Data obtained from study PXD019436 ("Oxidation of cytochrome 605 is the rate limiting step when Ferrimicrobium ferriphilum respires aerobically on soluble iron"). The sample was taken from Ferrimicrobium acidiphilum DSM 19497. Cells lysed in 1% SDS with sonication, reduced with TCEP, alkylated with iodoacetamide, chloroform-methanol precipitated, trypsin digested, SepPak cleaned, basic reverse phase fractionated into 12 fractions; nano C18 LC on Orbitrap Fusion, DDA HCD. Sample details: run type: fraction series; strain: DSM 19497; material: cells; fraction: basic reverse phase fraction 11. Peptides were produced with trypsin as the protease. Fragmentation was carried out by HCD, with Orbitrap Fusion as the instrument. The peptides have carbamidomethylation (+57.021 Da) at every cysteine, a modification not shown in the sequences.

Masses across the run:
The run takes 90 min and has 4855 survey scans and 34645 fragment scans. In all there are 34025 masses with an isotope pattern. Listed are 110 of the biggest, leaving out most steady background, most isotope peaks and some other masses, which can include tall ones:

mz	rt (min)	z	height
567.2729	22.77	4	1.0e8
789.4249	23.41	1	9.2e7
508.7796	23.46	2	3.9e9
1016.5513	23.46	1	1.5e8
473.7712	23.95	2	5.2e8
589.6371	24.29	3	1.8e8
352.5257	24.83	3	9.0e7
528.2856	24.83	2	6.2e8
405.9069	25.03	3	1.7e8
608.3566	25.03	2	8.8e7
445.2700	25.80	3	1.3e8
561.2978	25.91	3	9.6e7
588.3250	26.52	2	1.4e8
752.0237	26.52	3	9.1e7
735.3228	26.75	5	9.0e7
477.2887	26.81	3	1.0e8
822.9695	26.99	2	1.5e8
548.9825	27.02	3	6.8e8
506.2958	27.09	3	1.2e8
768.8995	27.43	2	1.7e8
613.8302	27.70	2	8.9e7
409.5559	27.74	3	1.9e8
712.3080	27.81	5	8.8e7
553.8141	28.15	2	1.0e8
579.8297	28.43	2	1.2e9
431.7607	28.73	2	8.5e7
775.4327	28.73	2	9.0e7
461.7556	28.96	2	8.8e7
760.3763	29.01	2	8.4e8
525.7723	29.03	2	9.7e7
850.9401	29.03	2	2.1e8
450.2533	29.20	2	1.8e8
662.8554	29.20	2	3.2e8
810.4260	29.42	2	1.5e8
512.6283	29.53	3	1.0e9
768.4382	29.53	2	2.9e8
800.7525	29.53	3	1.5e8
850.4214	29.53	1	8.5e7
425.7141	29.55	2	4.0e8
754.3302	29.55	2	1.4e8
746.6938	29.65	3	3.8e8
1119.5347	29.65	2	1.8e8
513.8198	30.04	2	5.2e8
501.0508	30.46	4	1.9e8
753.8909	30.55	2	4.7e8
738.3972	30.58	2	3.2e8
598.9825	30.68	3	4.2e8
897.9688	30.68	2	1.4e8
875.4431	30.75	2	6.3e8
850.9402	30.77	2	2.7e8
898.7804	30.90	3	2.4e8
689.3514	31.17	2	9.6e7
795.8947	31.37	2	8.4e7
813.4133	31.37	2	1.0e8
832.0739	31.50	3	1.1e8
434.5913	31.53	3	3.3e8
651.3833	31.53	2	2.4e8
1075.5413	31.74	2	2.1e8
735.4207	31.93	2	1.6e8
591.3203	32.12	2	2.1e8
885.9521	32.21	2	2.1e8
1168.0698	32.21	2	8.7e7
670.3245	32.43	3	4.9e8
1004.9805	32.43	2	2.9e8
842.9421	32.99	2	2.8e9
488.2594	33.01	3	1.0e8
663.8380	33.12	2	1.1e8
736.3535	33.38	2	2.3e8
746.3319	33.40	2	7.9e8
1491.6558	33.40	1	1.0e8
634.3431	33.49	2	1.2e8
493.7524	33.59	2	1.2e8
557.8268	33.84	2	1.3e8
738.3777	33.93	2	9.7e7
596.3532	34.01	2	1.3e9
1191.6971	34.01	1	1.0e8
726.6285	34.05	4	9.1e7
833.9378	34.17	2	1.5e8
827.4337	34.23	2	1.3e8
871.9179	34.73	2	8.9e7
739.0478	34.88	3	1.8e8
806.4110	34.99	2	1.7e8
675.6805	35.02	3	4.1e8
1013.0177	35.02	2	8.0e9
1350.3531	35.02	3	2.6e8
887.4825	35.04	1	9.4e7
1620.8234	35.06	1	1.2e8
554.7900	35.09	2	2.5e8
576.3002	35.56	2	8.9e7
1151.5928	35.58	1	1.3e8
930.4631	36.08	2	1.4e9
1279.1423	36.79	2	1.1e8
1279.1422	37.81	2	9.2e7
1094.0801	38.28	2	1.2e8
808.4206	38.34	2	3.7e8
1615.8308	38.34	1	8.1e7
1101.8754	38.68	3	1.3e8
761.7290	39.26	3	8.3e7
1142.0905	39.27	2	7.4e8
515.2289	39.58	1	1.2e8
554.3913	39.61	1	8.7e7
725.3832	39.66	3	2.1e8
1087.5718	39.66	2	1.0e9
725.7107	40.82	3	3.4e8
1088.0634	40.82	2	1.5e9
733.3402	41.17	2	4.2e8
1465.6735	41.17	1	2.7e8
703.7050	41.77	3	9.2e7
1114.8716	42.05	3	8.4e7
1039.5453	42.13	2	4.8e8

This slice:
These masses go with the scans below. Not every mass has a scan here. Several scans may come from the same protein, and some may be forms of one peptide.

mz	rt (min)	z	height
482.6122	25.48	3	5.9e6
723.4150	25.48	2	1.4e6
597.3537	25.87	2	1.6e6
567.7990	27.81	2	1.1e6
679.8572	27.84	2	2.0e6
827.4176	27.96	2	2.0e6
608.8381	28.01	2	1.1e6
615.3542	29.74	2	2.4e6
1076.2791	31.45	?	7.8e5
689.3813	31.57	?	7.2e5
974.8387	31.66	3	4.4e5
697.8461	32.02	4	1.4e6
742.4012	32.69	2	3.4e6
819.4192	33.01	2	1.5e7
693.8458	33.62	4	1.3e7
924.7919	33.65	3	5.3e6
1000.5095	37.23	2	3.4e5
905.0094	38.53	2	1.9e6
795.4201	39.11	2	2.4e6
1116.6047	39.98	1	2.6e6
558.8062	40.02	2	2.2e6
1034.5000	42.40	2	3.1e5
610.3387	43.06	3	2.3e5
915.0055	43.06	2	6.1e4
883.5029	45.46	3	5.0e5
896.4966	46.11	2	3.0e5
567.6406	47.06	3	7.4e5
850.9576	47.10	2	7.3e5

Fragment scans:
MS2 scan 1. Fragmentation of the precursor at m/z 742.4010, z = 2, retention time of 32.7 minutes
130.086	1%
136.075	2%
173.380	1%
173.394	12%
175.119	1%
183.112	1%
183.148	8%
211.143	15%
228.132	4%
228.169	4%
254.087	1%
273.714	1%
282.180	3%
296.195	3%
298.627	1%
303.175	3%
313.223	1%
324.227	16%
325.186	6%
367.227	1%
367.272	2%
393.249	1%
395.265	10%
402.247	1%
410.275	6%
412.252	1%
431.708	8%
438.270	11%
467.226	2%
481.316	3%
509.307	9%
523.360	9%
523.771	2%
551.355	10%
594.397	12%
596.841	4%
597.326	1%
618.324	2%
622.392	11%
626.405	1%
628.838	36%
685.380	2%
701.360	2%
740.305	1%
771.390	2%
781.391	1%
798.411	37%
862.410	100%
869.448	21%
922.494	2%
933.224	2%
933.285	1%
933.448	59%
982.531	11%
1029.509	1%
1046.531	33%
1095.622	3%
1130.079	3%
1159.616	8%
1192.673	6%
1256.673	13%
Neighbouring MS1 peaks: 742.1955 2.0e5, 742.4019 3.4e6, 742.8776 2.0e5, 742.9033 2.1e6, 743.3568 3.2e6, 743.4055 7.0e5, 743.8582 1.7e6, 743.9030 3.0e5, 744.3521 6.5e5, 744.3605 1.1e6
Candidate sequences: {"GGLPLLAPM(ox)SEVAGR": 0.99}
Fragment matches:
y1	175.119
int. LP-CO	183.148
int. LP	211.143
b3	228.132
int. LAP	282.180
y3	303.175
int. LPL	324.227
b4	325.186
int. PLLA	395.265
y4	402.247
a5	410.275
y8^2+	431.708
b5	438.270
y9^2+	467.226
a6	523.360
y10^2+	523.771
b6	551.355
a7	594.397
y12-CH4SO^2+	596.841
y6	618.324
b7	622.392
y12^2+	628.838
y13^2+	685.380
y7-CH4SO	701.360
y8-CH4SO	798.411
y8	862.410
y9-CH4SO	869.448
y9	933.448
y10-CH4SO	982.531
y10-NH3	1029.509
y10	1046.531
y11-CH4SO	1095.622
y11	1159.616
y12-CH4SO	1192.673
y12	1256.673

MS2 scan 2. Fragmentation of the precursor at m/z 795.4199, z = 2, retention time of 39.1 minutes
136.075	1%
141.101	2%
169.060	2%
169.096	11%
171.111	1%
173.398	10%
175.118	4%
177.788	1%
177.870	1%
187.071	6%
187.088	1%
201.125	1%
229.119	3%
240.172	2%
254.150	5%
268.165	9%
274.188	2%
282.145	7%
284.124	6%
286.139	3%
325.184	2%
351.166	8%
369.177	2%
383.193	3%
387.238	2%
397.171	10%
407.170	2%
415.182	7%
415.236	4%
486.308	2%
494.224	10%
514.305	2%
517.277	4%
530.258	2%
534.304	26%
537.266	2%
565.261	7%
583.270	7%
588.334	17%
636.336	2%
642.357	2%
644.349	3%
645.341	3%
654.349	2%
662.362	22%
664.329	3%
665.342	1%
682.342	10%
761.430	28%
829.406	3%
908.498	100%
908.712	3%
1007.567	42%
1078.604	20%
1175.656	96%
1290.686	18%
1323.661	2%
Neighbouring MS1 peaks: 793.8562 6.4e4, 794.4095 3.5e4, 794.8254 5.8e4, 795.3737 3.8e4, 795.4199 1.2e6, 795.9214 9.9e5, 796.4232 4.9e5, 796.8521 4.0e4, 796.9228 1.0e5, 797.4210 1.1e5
Candidate sequences: {"EGLDPAVFVQPYVR": 0.99}
Fragment matches:
immonium Y	136.075
int. PA-CO	141.101
b2-H2O	169.060
int. PA	169.096
int. GL	171.111
y1	175.118
b2	187.071
int. LD-CO	201.125
int. LD	229.119
int. PAV	268.165
y2	274.188
b3-H2O	282.145
int. DPA	284.124
int. GLD	286.139
int. VQP	325.184
int. GLDP	383.193
b4-H2O	397.171
b4	415.182
int. PAVF	415.236
b5-H2O	494.224
int. PAVFV	514.305
y4-NH3	517.277
y4	534.304
b6-H2O	565.261
b6	583.270
y10^2+	588.334
int. PAVFVQ	642.357
y5-NH3	645.341
a7	654.349
y5	662.362
b7-H2O	664.329
b7	682.342
y6	761.430
b8	829.406
y7	908.498
y8	1007.567
y9	1078.604
y10	1175.656
y11	1290.686

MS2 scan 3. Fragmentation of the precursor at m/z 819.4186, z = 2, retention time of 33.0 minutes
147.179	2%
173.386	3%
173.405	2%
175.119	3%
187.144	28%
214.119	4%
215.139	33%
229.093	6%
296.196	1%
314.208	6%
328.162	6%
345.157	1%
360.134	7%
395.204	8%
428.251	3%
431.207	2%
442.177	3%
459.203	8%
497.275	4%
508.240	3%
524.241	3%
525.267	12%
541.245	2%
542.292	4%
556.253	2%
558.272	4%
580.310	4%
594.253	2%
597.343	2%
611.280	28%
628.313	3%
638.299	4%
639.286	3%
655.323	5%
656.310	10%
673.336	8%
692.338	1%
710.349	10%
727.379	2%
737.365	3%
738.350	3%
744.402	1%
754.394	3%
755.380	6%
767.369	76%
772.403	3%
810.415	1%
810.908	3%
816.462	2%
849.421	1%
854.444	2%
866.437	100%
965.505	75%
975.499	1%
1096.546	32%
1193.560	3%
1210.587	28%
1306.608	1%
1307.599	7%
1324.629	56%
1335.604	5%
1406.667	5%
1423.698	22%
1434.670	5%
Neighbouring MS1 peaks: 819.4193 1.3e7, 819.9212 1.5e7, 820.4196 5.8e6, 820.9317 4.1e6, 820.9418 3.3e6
Candidate sequences: {"TLVNNMVVGVSEGYR": 0.99}
Fragment matches:
y1	175.119
a2	187.144
int. VN	214.119
b2	215.139
int. NN	229.093
b3-H2O	296.196
b3	314.208
int. VNN	328.162
int. NMV	345.157
int. NNM	360.134
y3	395.204
b4	428.251
int. VNNM	459.203
y4	524.241
b5-NH3	525.267
b5	542.292
y5-NH3	594.253
y5	611.280
b6-H2O	655.323
b6-NH3	656.310
b6	673.336
y6-H2O	692.338
y6	710.349
b7-H2O	754.394
b7-NH3	755.380
y7	767.369
b7	772.403
precursor-H2O^2+	810.415
precursor-NH3^2+	810.908
b8-NH3	854.444
y8	866.437
y9	965.505
y10	1096.546
y11-NH3	1193.560
y11	1210.587
y12-NH3	1307.599
y12	1324.629
y13-NH3	1406.667
y13	1423.698

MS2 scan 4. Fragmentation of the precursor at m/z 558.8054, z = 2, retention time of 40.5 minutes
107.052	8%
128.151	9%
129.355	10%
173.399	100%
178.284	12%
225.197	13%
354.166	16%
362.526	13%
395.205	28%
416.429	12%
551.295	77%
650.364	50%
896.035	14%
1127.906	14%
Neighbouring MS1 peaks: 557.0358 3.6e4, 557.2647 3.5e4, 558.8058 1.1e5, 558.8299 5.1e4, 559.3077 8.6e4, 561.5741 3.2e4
Candidate sequences: {"(pyro)-QLEIVGVGYR": 0.90}
Fragment matches:
b3	354.166
y3	395.205
y5	551.295
y6	650.364

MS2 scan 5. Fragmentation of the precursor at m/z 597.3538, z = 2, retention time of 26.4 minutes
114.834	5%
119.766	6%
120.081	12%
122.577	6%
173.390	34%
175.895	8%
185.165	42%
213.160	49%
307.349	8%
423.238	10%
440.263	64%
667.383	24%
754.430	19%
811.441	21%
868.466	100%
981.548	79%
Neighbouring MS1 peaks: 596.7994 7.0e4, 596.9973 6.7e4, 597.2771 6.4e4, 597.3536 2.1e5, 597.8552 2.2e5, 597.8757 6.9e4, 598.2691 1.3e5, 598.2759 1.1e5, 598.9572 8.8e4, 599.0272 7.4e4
Candidate sequences: {"VLLGGSAGVPPAR": 0.99}
Fragment matches:
a2	185.165
b2	213.160
y4-NH3	423.238
y4	440.263
y7	667.383
y9	811.441
y10	868.466
y11	981.548

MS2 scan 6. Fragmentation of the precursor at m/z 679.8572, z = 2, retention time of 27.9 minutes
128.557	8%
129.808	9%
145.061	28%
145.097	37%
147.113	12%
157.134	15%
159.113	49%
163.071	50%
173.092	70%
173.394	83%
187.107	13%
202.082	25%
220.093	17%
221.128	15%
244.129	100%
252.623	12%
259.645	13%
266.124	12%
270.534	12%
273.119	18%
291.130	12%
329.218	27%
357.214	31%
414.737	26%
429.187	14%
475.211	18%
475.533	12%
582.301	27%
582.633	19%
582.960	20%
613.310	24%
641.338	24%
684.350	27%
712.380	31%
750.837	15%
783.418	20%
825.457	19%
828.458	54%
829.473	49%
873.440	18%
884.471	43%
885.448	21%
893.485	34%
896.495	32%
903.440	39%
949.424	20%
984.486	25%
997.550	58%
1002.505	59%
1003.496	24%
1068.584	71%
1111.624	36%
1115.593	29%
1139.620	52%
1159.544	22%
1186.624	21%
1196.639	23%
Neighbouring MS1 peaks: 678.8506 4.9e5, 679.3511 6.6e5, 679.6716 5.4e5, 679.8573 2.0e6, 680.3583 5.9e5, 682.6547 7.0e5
Candidate sequences: {"TAAIVGAHYLAAGSG": 0.99}
Fragment matches:
y2-H2O	145.061
a2	145.097
y2	163.071
b2	173.092
y3-H2O	202.082
y3	220.093
b3	244.129
int. GAH	266.124
y4-H2O	273.119
y4	291.130
a4	329.218
b4	357.214
int. GAHY	429.187
b9	884.471
y10	903.440
y11-H2O	984.486
b10	997.550
y11	1002.505
b11	1068.584
a12	1111.624
y12	1115.593
b12	1139.620
y13	1186.624
b13	1196.639

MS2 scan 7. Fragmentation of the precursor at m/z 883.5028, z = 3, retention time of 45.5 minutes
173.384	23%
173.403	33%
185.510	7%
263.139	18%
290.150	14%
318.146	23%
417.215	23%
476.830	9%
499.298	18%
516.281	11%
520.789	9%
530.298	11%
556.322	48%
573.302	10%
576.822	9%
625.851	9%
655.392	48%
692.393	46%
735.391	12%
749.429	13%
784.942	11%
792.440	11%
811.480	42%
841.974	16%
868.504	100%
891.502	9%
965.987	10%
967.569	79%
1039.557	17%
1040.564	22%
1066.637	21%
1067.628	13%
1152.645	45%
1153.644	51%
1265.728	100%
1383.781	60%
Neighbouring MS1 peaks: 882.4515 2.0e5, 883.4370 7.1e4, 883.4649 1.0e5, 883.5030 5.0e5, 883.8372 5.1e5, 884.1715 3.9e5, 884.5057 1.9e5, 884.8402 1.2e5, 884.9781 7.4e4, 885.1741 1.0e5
Candidate sequences: {"GYSPLHASLLLLPGYVVGGVVGPIGGR": 0.90}
Fragment matches:
int. YV	263.139
int. PGY	318.146
int. PGYV	417.215
y5	499.298
int. PGYVV	516.281
y6	556.322
int. PGYVVG	573.302
b11^2+	576.822
y7	655.392
y15^2+	692.393
y9	811.480
y10	868.504
y11	967.569
b10	1039.557
y12	1066.637
b11	1152.645
b11 isotope	1153.644
b12	1265.728
y15	1383.781

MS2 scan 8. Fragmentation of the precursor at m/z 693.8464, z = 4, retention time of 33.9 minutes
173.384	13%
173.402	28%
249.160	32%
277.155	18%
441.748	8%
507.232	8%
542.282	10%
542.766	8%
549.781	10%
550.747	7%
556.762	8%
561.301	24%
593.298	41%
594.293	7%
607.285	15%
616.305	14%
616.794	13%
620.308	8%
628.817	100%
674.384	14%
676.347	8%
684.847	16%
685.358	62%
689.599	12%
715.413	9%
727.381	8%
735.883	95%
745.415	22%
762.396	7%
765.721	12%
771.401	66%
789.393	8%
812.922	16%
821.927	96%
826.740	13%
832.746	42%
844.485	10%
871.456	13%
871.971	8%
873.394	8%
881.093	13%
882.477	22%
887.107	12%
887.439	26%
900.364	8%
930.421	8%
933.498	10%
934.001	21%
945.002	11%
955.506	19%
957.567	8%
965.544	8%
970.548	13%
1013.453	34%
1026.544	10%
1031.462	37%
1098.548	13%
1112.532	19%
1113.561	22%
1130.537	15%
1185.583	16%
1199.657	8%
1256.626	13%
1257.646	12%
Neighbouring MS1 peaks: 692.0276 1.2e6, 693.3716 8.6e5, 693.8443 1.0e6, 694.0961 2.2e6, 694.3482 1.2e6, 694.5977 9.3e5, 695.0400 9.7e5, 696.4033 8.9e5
Candidate sequences: {"LYMAHQEGTVTATLASSEHAISEAVR": 0.99}
Fragment matches:
a2	249.160
b2	277.155
y8^2+	441.748
b9-H2O^2+	507.232
y10^2+	549.781
b10-H2O^2+	556.762
y5	561.301
y11^2+	593.298
b11-H2O^2+	607.285
y12-NH3^2+	620.308
y12^2+	628.817
y6	674.384
y13-H2O^2+	676.347
y13^2+	685.358
precursor-NH3^4+	689.599
y14^2+	735.883
y7	745.415
y15-H2O^2+	762.396
y15^2+	771.401
y16-H2O^2+	812.922
y16^2+	821.927
y24^3+	832.746
y17^2+	871.456
b7	873.394
y8	882.477
y25^3+	887.107
y25^3+ isotope	887.439
b8	930.421
b9-H2O	1013.453
b9	1031.462
y10	1098.548
b10-H2O	1112.532
b10	1130.537
y11	1185.583
y12	1256.626

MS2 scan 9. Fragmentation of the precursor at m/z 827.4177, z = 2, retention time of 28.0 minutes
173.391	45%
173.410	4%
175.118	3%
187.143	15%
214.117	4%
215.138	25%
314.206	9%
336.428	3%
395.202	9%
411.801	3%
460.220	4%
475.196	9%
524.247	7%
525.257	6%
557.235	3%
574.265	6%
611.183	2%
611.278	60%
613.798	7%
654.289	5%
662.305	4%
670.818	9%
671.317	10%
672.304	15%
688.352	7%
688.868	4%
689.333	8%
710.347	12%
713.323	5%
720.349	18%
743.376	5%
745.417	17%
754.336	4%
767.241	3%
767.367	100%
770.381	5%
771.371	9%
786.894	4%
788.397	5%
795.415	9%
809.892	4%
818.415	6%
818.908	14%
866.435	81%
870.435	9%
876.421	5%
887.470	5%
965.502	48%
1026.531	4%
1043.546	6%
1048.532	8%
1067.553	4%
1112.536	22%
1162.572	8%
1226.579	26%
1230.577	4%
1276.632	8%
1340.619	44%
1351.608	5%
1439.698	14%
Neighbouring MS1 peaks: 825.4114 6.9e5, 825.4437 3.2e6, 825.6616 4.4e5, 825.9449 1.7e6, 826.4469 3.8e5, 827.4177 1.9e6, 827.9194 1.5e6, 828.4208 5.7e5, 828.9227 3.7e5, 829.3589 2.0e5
Compared with scan 3, the neutral mass is about 16.00 Da heavier. Recurring here: that scan's y1, y3, y4, y5, y6, y7, y8 and y9. Shifted by that mass: that scan's b6 to 689.333, b7 to 788.397, y10 to 1112.536, y11 to 1226.579, y12 to 1340.619.
Candidate sequences: {"TLVNNM(ox)VVGVSEGYR": 0.99}
Fragment matches:
y1	175.118
a2	187.143
int. VN	214.117
b2	215.138
b3	314.206
y3	395.202
int. NM(ox)VV	460.220
int. VNNM(ox)	475.196
y4	524.247
y5	611.278
y11^2+	613.798
y12-NH3^2+	662.305
y12^2+	670.818
b6-H2O	671.317
b6-NH3	672.304
y13-CH4SO^2+	688.352
b6	689.333
y6	710.347
y13^2+	720.349
y7	767.367
b7-H2O	770.381
b7-NH3	771.371
b7	788.397
precursor-CH4SO^2+	795.415
precursor-H2O^2+	818.415
precursor-NH3^2+	818.908
y8	866.435
b8-NH3	870.435
b8	887.470
y9	965.502
b10-NH3	1026.531
b10	1043.546
y10	1112.536
y11	1226.579
y12-CH4SO	1276.632
y12	1340.619
y13	1439.698

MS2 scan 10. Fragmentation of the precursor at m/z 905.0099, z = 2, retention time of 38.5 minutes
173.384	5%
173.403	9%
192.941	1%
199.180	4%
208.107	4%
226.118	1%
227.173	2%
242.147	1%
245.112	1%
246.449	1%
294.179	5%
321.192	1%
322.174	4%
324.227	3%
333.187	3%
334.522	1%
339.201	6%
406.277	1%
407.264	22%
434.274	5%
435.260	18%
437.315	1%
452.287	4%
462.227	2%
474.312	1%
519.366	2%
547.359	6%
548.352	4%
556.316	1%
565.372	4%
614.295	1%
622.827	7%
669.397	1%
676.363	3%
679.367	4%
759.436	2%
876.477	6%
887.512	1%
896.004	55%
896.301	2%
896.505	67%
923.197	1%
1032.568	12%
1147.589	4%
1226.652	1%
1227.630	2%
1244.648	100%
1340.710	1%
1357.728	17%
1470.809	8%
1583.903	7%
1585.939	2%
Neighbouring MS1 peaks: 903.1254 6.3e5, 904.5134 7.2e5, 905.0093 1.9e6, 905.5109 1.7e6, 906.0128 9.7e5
Candidate sequences: {"QPIILPDGVTVTIEGTR": 0.99}
Fragment matches:
int. II-CO	199.180
b2-H2O	208.107
b2	226.118
int. II	227.173
b3-H2O	321.192
b3-NH3	322.174
int. PII	324.227
y3	333.187
b3	339.201
b4-H2O	434.274
b4-NH3	435.260
int. PIIL	437.315
b4	452.287
y4	462.227
b5-H2O	547.359
b5-NH3	548.352
b5	565.372
y12^2+	622.827
y6	676.363
y13^2+	679.367
b7-H2O	759.436
y8	876.477
precursor-H2O^2+	896.004
precursor-NH3^2+	896.505
y10	1032.568
y11	1147.589
y12-H2O	1226.652
y12-NH3	1227.630
y12	1244.648
y13-NH3	1340.710
y13	1357.728
y14	1470.809
y15	1583.903

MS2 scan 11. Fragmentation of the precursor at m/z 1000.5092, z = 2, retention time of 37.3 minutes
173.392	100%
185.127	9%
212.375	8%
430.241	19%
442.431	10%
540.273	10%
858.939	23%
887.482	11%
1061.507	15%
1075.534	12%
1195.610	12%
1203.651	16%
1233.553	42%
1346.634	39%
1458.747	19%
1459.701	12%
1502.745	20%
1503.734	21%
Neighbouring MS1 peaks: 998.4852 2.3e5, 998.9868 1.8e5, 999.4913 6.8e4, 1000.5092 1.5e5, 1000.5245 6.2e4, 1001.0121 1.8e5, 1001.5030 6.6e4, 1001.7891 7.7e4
Candidate sequences: {"LALAEGVLGDDGSMGALPSAR": 0.90}
Fragment matches:
b2	185.127
y4	430.241
y11	1061.507
y13	1233.553
y14	1346.634
y16	1502.745

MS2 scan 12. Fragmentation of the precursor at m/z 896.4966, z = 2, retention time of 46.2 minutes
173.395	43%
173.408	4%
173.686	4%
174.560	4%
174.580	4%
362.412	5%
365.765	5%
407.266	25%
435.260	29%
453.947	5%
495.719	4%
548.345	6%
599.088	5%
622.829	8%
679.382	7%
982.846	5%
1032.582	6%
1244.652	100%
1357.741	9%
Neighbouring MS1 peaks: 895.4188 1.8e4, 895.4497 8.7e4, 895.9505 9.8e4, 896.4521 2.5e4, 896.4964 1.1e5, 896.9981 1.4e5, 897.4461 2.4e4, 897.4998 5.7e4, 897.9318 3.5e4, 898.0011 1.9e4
Against scan 10, the neutral mass is about 17.03 Da lighter. The peaks in common include that scan's y10, y12, y12^2+, y13 and y13^2+. Moved by the same mass: scan 10's b4 to 435.260, b5 to 548.345.
Candidate sequences: {"(pyro)-QPIILPDGVTVTIEGTR": 0.60, "none of these": 0.40}
Fragment matches:
a4	407.266
b4	435.260
b5	548.345
y12^2+	622.829
y13^2+	679.382
y10	1032.582
y12	1244.652
y13	1357.741

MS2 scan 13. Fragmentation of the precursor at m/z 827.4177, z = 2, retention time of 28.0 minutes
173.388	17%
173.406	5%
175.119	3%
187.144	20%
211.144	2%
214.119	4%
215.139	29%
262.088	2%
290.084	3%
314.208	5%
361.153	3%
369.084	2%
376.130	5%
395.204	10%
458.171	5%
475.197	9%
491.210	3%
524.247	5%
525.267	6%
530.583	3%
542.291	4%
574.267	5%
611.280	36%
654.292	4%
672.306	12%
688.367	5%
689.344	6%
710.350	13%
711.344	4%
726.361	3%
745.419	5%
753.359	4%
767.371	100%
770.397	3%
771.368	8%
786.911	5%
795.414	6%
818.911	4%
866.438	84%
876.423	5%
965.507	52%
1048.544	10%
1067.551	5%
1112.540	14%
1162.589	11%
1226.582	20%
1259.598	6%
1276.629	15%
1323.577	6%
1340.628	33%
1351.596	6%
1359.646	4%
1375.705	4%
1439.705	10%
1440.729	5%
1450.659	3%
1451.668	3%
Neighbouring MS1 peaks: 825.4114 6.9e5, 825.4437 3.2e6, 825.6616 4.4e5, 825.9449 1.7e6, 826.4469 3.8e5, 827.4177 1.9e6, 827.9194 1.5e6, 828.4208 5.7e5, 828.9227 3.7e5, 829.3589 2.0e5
The same precursor as scan 9 and at about the same time. Recurring here: that scan's y6, y7, y8, y9, y10, y11, y12 and y13.
Candidate sequences: {"TLVNNM(ox)VVGVSEGYR": 0.99}
Fragment matches:
y1	175.119
a2	187.144
int. VN	214.119
b2	215.139
int. NM(ox)	262.088
b3	314.208
int. NM(ox)V	361.153
int. NNM(ox)	376.130
y3	395.204
int. VNNM(ox)	475.197
y4	524.247
b5-NH3	525.267
b5	542.291
y5	611.280
b6-NH3	672.306
y6	710.350
y13-H2O^2+	711.344
y7	767.371
b7-H2O	770.397
b7-NH3	771.368
precursor-CH4SO^2+	795.414
precursor-NH3^2+	818.911
y8	866.438
y9	965.507
y10-CH4SO	1048.544
y10	1112.540
y11-CH4SO	1162.589
y11	1226.582
y12-CH4SO	1276.629
y12	1340.628
y13-CH4SO	1375.705
y13	1439.705

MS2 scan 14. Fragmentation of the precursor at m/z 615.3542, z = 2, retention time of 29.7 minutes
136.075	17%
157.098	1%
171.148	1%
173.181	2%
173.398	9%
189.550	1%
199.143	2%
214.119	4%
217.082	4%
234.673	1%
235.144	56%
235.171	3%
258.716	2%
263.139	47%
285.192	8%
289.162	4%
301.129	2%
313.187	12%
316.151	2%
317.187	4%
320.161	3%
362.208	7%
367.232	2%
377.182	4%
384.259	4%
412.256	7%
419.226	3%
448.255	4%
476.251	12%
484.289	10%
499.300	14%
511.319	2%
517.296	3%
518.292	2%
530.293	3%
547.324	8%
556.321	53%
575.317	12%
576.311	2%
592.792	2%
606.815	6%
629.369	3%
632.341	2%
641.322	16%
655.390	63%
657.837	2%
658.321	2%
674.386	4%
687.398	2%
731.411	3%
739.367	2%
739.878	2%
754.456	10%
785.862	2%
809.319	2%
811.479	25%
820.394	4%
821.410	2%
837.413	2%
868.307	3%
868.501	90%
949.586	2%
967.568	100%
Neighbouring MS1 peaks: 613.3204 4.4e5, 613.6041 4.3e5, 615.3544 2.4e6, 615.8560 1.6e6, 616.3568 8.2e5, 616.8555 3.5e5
Relative to scan 7, the neutral mass is about 1418.79 Da lighter. Recurring here: scan 7's y5, y6, y7, y9, y10 and y11.
Candidate sequences: {"YVVGGVVGPIGGR": 0.99}
Fragment matches:
immonium Y	136.075
int. VG	157.098
int. VV-CO	171.148
int. VV	199.143
int. VGG	214.119
a2	235.144
b2	263.139
y3	289.162
int. VVGG	313.187
b3	362.208
int. VGPI	367.232
b4	419.226
a5	448.255
b5	476.251
y11^2+	484.289
y5	499.300
a6	547.324
y6	556.321
b6	575.317
y7	655.390
b7	674.386
b8	731.411
y8	754.456
y9	811.479
y10	868.501
y11	967.568

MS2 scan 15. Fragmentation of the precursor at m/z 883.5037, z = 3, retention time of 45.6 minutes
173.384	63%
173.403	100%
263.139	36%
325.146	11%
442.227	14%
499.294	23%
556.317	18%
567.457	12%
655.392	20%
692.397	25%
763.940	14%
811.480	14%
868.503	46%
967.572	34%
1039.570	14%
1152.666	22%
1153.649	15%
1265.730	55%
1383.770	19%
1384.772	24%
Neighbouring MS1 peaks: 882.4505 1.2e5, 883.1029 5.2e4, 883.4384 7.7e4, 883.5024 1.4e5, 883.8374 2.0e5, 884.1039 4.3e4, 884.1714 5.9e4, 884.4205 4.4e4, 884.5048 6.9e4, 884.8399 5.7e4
The same precursor as scan 7 and at about the same time. Shared peaks include that scan's y5, y6, y7, y9, y10, y11, y15 and y15^2+.
Candidate sequences: {"GYSPLHASLLLLPGYVVGGVVGPIGGR": 0.90}
Fragment matches:
int. YV	263.139
y5	499.294
y6	556.317
y7	655.392
y15^2+	692.397
y9	811.480
y10	868.503
y11	967.572
b10	1039.570
b12	1265.730
y15	1383.770
y15 isotope	1384.772

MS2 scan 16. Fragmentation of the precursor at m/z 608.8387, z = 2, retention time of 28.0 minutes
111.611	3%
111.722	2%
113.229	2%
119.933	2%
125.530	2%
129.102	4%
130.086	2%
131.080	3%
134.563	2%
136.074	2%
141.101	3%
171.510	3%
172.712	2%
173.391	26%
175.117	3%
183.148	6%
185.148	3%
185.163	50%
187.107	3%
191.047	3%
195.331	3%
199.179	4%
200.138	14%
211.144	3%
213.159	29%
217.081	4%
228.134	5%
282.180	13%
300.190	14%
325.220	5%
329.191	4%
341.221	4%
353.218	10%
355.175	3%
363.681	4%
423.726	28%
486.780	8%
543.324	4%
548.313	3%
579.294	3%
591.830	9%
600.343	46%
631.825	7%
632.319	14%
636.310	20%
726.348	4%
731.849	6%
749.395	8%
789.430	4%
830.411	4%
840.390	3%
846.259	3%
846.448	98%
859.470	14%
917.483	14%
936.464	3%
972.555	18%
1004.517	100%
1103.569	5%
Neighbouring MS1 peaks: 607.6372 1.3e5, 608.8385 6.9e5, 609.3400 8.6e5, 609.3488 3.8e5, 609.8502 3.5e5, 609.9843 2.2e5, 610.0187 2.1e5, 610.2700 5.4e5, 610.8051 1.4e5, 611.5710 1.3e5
Candidate sequences: {"LVSAPLGSYGPR": 0.99}
Fragment matches:
immonium Y	136.074
y1	175.117
int. PL-CO	183.148
a2	185.163
int. VS	187.107
int. PL	211.144
b2	213.159
b3-H2O	282.180
b3	300.190
y3	329.191
b4-H2O	353.218
y8^2+	423.726
y5	579.294
y6	636.310
y7	749.395
y8	846.448
y9	917.483
y10	1004.517
y11	1103.569

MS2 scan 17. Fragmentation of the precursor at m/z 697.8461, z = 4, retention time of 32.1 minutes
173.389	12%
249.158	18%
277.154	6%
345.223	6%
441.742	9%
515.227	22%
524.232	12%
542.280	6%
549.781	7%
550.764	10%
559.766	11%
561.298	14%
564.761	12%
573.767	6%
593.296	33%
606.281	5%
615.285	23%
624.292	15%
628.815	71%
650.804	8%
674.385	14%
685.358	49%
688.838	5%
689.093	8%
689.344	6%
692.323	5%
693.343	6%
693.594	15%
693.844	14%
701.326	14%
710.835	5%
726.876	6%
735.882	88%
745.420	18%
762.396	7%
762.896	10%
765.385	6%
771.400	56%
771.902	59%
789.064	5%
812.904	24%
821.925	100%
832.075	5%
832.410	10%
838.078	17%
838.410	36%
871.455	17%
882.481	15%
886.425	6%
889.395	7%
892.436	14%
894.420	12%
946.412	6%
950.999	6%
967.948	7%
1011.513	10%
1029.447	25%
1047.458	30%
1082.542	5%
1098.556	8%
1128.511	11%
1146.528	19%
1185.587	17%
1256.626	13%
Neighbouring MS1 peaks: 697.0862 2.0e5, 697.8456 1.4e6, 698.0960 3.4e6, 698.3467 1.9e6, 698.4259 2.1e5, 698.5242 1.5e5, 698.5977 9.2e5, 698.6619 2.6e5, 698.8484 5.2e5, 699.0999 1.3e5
Relative to scan 8, this peptide measures about 16.00 Da heavier. Recurring here: that scan's y11^2+, y12, y12^2+, y13^2+, y14^2+, y15^2+, y16^2+ and y17^2+. Moved by the same mass, divided by the ion's charge: scan 8's b7 to 889.395, b8 to 946.412, b9 to 1047.458, b10 to 1146.528, y24^3+ to 838.078.
Candidate sequences: {"LYM(ox)AHQEGTVTATLASSEHAISEAVR": 0.99}
Fragment matches:
a2	249.158
b2	277.154
y3	345.223
y8^2+	441.742
b9-H2O^2+	515.227
b9^2+	524.232
y10^2+	549.781
y5	561.298
b10-H2O^2+	564.761
b10^2+	573.767
y11^2+	593.296
b11-H2O^2+	615.285
b11^2+	624.292
y12^2+	628.815
b12-H2O^2+	650.804
y6	674.385
y13^2+	685.358
precursor-H2O^4+	693.343
precursor-NH3^4+	693.594
precursor-NH3^4+ isotope	693.844
b13-H2O^2+	701.326
y14-H2O^2+	726.876
y14^2+	735.882
y7	745.420
y15-H2O^2+	762.396
y15-H2O^2+ isotope	762.896
y22^3+	765.385
y15^2+	771.400
y15^2+ isotope	771.902
y23^3+	789.064
y16^2+	821.925
y24^3+	838.078
y24^3+ isotope	838.410
y17^2+	871.455
y8	882.481
b7	889.395
y25^3+	892.436
b8	946.412
b9-H2O	1029.447
b9	1047.458
y10	1098.556
b10-H2O	1128.511
b10	1146.528
y11	1185.587
y12	1256.626

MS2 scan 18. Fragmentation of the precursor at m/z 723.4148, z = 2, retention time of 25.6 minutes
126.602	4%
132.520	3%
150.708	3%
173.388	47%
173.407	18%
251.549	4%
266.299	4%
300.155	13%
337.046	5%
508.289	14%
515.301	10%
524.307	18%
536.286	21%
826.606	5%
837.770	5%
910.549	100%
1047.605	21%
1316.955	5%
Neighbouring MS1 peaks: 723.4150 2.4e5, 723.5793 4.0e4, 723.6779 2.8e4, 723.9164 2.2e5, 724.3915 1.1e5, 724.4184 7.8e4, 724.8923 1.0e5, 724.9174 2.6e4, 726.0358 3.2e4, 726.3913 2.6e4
Candidate sequences: {"GEIVHPVVAQAIGR": 0.60, "none of these": 0.40}
Fragment matches:
b3	300.155
a5	508.289
y10^2+	524.307
b5	536.286
y9	910.549
y10	1047.605

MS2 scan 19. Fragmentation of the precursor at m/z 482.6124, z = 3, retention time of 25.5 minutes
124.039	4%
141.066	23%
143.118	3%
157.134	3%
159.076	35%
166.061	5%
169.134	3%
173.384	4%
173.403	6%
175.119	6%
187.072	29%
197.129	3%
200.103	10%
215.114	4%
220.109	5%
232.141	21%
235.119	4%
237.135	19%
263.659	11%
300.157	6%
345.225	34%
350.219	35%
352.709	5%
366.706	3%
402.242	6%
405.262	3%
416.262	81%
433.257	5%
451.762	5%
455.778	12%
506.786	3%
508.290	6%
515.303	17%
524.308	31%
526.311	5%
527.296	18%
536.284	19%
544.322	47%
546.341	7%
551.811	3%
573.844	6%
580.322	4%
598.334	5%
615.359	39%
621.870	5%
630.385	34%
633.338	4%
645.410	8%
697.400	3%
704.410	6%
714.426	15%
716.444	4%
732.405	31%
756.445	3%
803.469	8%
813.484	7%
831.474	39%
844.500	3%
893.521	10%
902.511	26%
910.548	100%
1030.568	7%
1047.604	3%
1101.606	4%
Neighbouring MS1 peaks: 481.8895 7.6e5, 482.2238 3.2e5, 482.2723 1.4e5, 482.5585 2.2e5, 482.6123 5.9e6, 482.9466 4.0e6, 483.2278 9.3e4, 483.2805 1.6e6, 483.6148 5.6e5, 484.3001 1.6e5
Candidate sequences: {"GEIVHPVVAQAIGR": 0.99}
Fragment matches:
a2	159.076
int. PV-CO	169.134
y1	175.119
b2	187.072
int. PV	197.129
int. AQ	200.103
y2-NH3	215.114
y2	232.141
int. HP	235.119
int. VH	237.135
b3	300.157
y3	345.225
int. IVH	350.219
b7^2+	366.706
y4	416.262
int. VHPV	433.257
b9^2+	451.762
y9^2+	455.778
b10-H2O^2+	506.786
a5	508.290
y10^2+	524.308
y5-NH3	527.296
b5	536.284
y5	544.322
y11^2+	573.844
y6-NH3	598.334
y6	615.359
y12-NH3^2+	621.870
y12^2+	630.385
b6	633.338
y7-NH3	697.400
a7	704.410
y7	714.426
b7	732.405
b8	831.474
y9-NH3	893.521
b9	902.511
y9	910.548
b10	1030.568
y10	1047.604
b11	1101.606

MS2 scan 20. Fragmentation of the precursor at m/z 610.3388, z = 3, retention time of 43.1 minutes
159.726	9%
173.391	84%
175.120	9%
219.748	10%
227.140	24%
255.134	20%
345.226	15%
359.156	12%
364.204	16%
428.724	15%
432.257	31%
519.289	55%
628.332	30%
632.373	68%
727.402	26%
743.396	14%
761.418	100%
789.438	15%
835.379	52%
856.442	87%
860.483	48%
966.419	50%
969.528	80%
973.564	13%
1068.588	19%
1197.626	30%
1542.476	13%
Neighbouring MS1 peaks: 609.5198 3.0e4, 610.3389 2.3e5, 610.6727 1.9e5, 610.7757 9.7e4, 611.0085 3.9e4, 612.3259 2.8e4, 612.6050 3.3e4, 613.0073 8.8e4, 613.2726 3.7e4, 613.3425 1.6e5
Candidate sequences: {"KAADELVELVELSSGLR": 0.99}
Fragment matches:
y1	175.120
y3	345.226
b7^2+	364.204
b8^2+	428.724
y4	432.257
y5	519.289
b6	628.332
y6	632.373
b7	727.402
y7-H2O	743.396
y7	761.418
b8	856.442
y8	860.483
b9	969.528
y9	973.564
b10	1068.588
b11	1197.626

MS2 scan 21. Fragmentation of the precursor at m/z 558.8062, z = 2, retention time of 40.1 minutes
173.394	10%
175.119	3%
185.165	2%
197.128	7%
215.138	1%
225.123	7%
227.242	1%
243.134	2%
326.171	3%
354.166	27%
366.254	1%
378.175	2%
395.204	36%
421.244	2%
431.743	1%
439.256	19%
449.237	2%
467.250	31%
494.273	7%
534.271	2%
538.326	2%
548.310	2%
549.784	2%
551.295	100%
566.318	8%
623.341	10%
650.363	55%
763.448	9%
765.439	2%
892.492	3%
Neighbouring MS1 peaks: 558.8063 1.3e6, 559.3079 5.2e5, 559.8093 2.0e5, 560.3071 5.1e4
Same precursor as scan 4 and at about the same time. Shared peaks include scan 4's b3, y3, y5 and y6.
Candidate sequences: {"(pyro)-QLEIVGVGYR": 0.99}
Fragment matches:
y1	175.119
a2	197.128
int. LE-CO	215.138
b2	225.123
int. LE	243.134
a3	326.171
b3	354.166
y3-NH3	378.175
y3	395.204
a4	439.256
b4-H2O	449.237
b4	467.250
y4	494.273
y5-NH3	534.271
a5	538.326
b5-H2O	548.310
y5	551.295
b5	566.318
b6	623.341
y6	650.363
y7	763.448
y8	892.492

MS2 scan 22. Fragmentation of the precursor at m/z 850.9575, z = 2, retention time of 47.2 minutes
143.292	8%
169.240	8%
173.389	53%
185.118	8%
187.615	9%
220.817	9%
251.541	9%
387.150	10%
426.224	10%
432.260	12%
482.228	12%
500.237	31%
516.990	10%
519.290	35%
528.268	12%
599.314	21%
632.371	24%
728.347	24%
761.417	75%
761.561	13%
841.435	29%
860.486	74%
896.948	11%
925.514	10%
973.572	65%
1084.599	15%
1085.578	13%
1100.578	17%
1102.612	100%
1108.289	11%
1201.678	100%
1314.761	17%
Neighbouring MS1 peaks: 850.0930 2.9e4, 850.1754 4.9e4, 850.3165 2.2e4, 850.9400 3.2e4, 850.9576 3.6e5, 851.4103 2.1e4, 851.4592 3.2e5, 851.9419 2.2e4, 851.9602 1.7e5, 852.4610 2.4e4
Against scan 20, the neutral mass is about 128.09 Da lighter. Recurring here: scan 20's y4, y5, y6, y7, y8 and y9. Moved by the same mass: that scan's b6 to 500.237 (b5 here), b7 to 599.314 (b6 here), b8 to 728.347 (b7 here), b9 to 841.435 (b8 here).
Candidate sequences: {"AADELVELVELSSGLR": 0.99}
Fragment matches:
b4	387.150
y4	432.260
b5-H2O	482.228
b5	500.237
y5	519.290
b6	599.314
y6	632.371
b7	728.347
y7	761.417
b8	841.435
y8	860.486
y9	973.572
y10-H2O	1084.599
y10-NH3	1085.578
y10	1102.612
y11	1201.678
y12	1314.761

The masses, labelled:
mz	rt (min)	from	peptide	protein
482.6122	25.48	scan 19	GEIVHPVVAQAIGR	ald
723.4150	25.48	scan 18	GEIVHPVVAQAIGR (uncertain)	ald, if the peptide is right
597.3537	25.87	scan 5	VLLGGSAGVPPAR	ald
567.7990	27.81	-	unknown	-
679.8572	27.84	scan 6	TAAIVGAHYLAAGSG	ald
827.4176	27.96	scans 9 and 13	TLVNNM(ox)VVGVSEGYR	rplF
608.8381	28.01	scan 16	LVSAPLGSYGPR	rapA
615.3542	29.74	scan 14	YVVGGVVGPIGGR	qacA1
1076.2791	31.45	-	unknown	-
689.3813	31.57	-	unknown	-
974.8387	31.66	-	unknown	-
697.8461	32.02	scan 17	LYM(ox)AHQEGTVTATLASSEHAISEAVR	ald
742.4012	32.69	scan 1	GGLPLLAPM(ox)SEVAGR	ald
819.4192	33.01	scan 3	TLVNNMVVGVSEGYR	rplF
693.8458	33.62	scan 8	LYMAHQEGTVTATLASSEHAISEAVR	ald
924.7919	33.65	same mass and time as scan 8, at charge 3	LYMAHQEGTVTATLASSEHAISEAVR	ald
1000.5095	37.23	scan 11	LALAEGVLGDDGSMGALPSAR	rapA
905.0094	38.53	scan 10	QPIILPDGVTVTIEGTR	rplF
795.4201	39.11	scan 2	EGLDPAVFVQPYVR	rapA
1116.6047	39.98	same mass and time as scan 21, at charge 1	(pyro)-QLEIVGVGYR	rplF
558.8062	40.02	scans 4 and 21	(pyro)-QLEIVGVGYR	rplF
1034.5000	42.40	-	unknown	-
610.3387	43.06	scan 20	KAADELVELVELSSGLR	MerR family regulatory protein (A0A0D8FXU3)
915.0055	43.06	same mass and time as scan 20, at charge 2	KAADELVELVELSSGLR	MerR family regulatory protein (A0A0D8FXU3)
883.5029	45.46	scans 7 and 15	GYSPLHASLLLLPGYVVGGVVGPIGGR	qacA1
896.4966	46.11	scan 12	(pyro)-QPIILPDGVTVTIEGTR (uncertain)	rplF, if the peptide is right
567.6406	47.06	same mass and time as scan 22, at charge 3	AADELVELVELSSGLR	MerR family regulatory protein (A0A0D8FXU3)
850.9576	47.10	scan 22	AADELVELVELSSGLR	MerR family regulatory protein (A0A0D8FXU3)

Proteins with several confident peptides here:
- Scans 1, 5, 6, 8, 17 and 19: 5 peptides of Alanine dehydrogenase 1 (ald, A0A0D8FYF4). These scans cover residues 125-167, 201-226 and 338-351 of its 351 residues. Scan 18 may belong here too.
- Scans 2, 11 and 16: 3 peptides of RNA polymerase-associated protein RapA (rapA, A0A0D8FVN3). These scans cover residues 312-325, 648-659 and 1304-1324 of its 1333 residues.
- Scans 3, 4, 9, 10, 13 and 21: 3 peptides of Large ribosomal subunit protein uL6 (rplF, A0A0D8FYR3). These scans cover residues 7-23, 70-84 and 86-95 of its 179 residues. Scan 12 may belong here too.
- Scans 7, 14 and 15: 2 peptides of Antiseptic resistance protein (qacA1, A0A0D8FS87). These scans cover residues 297-323 of its 493 residues.
- Scans 20 and 22: 2 peptides of MerR family regulatory protein (FEAC_03430, A0A0D8FXU3). These scans cover residues 196-212 of its 232 residues.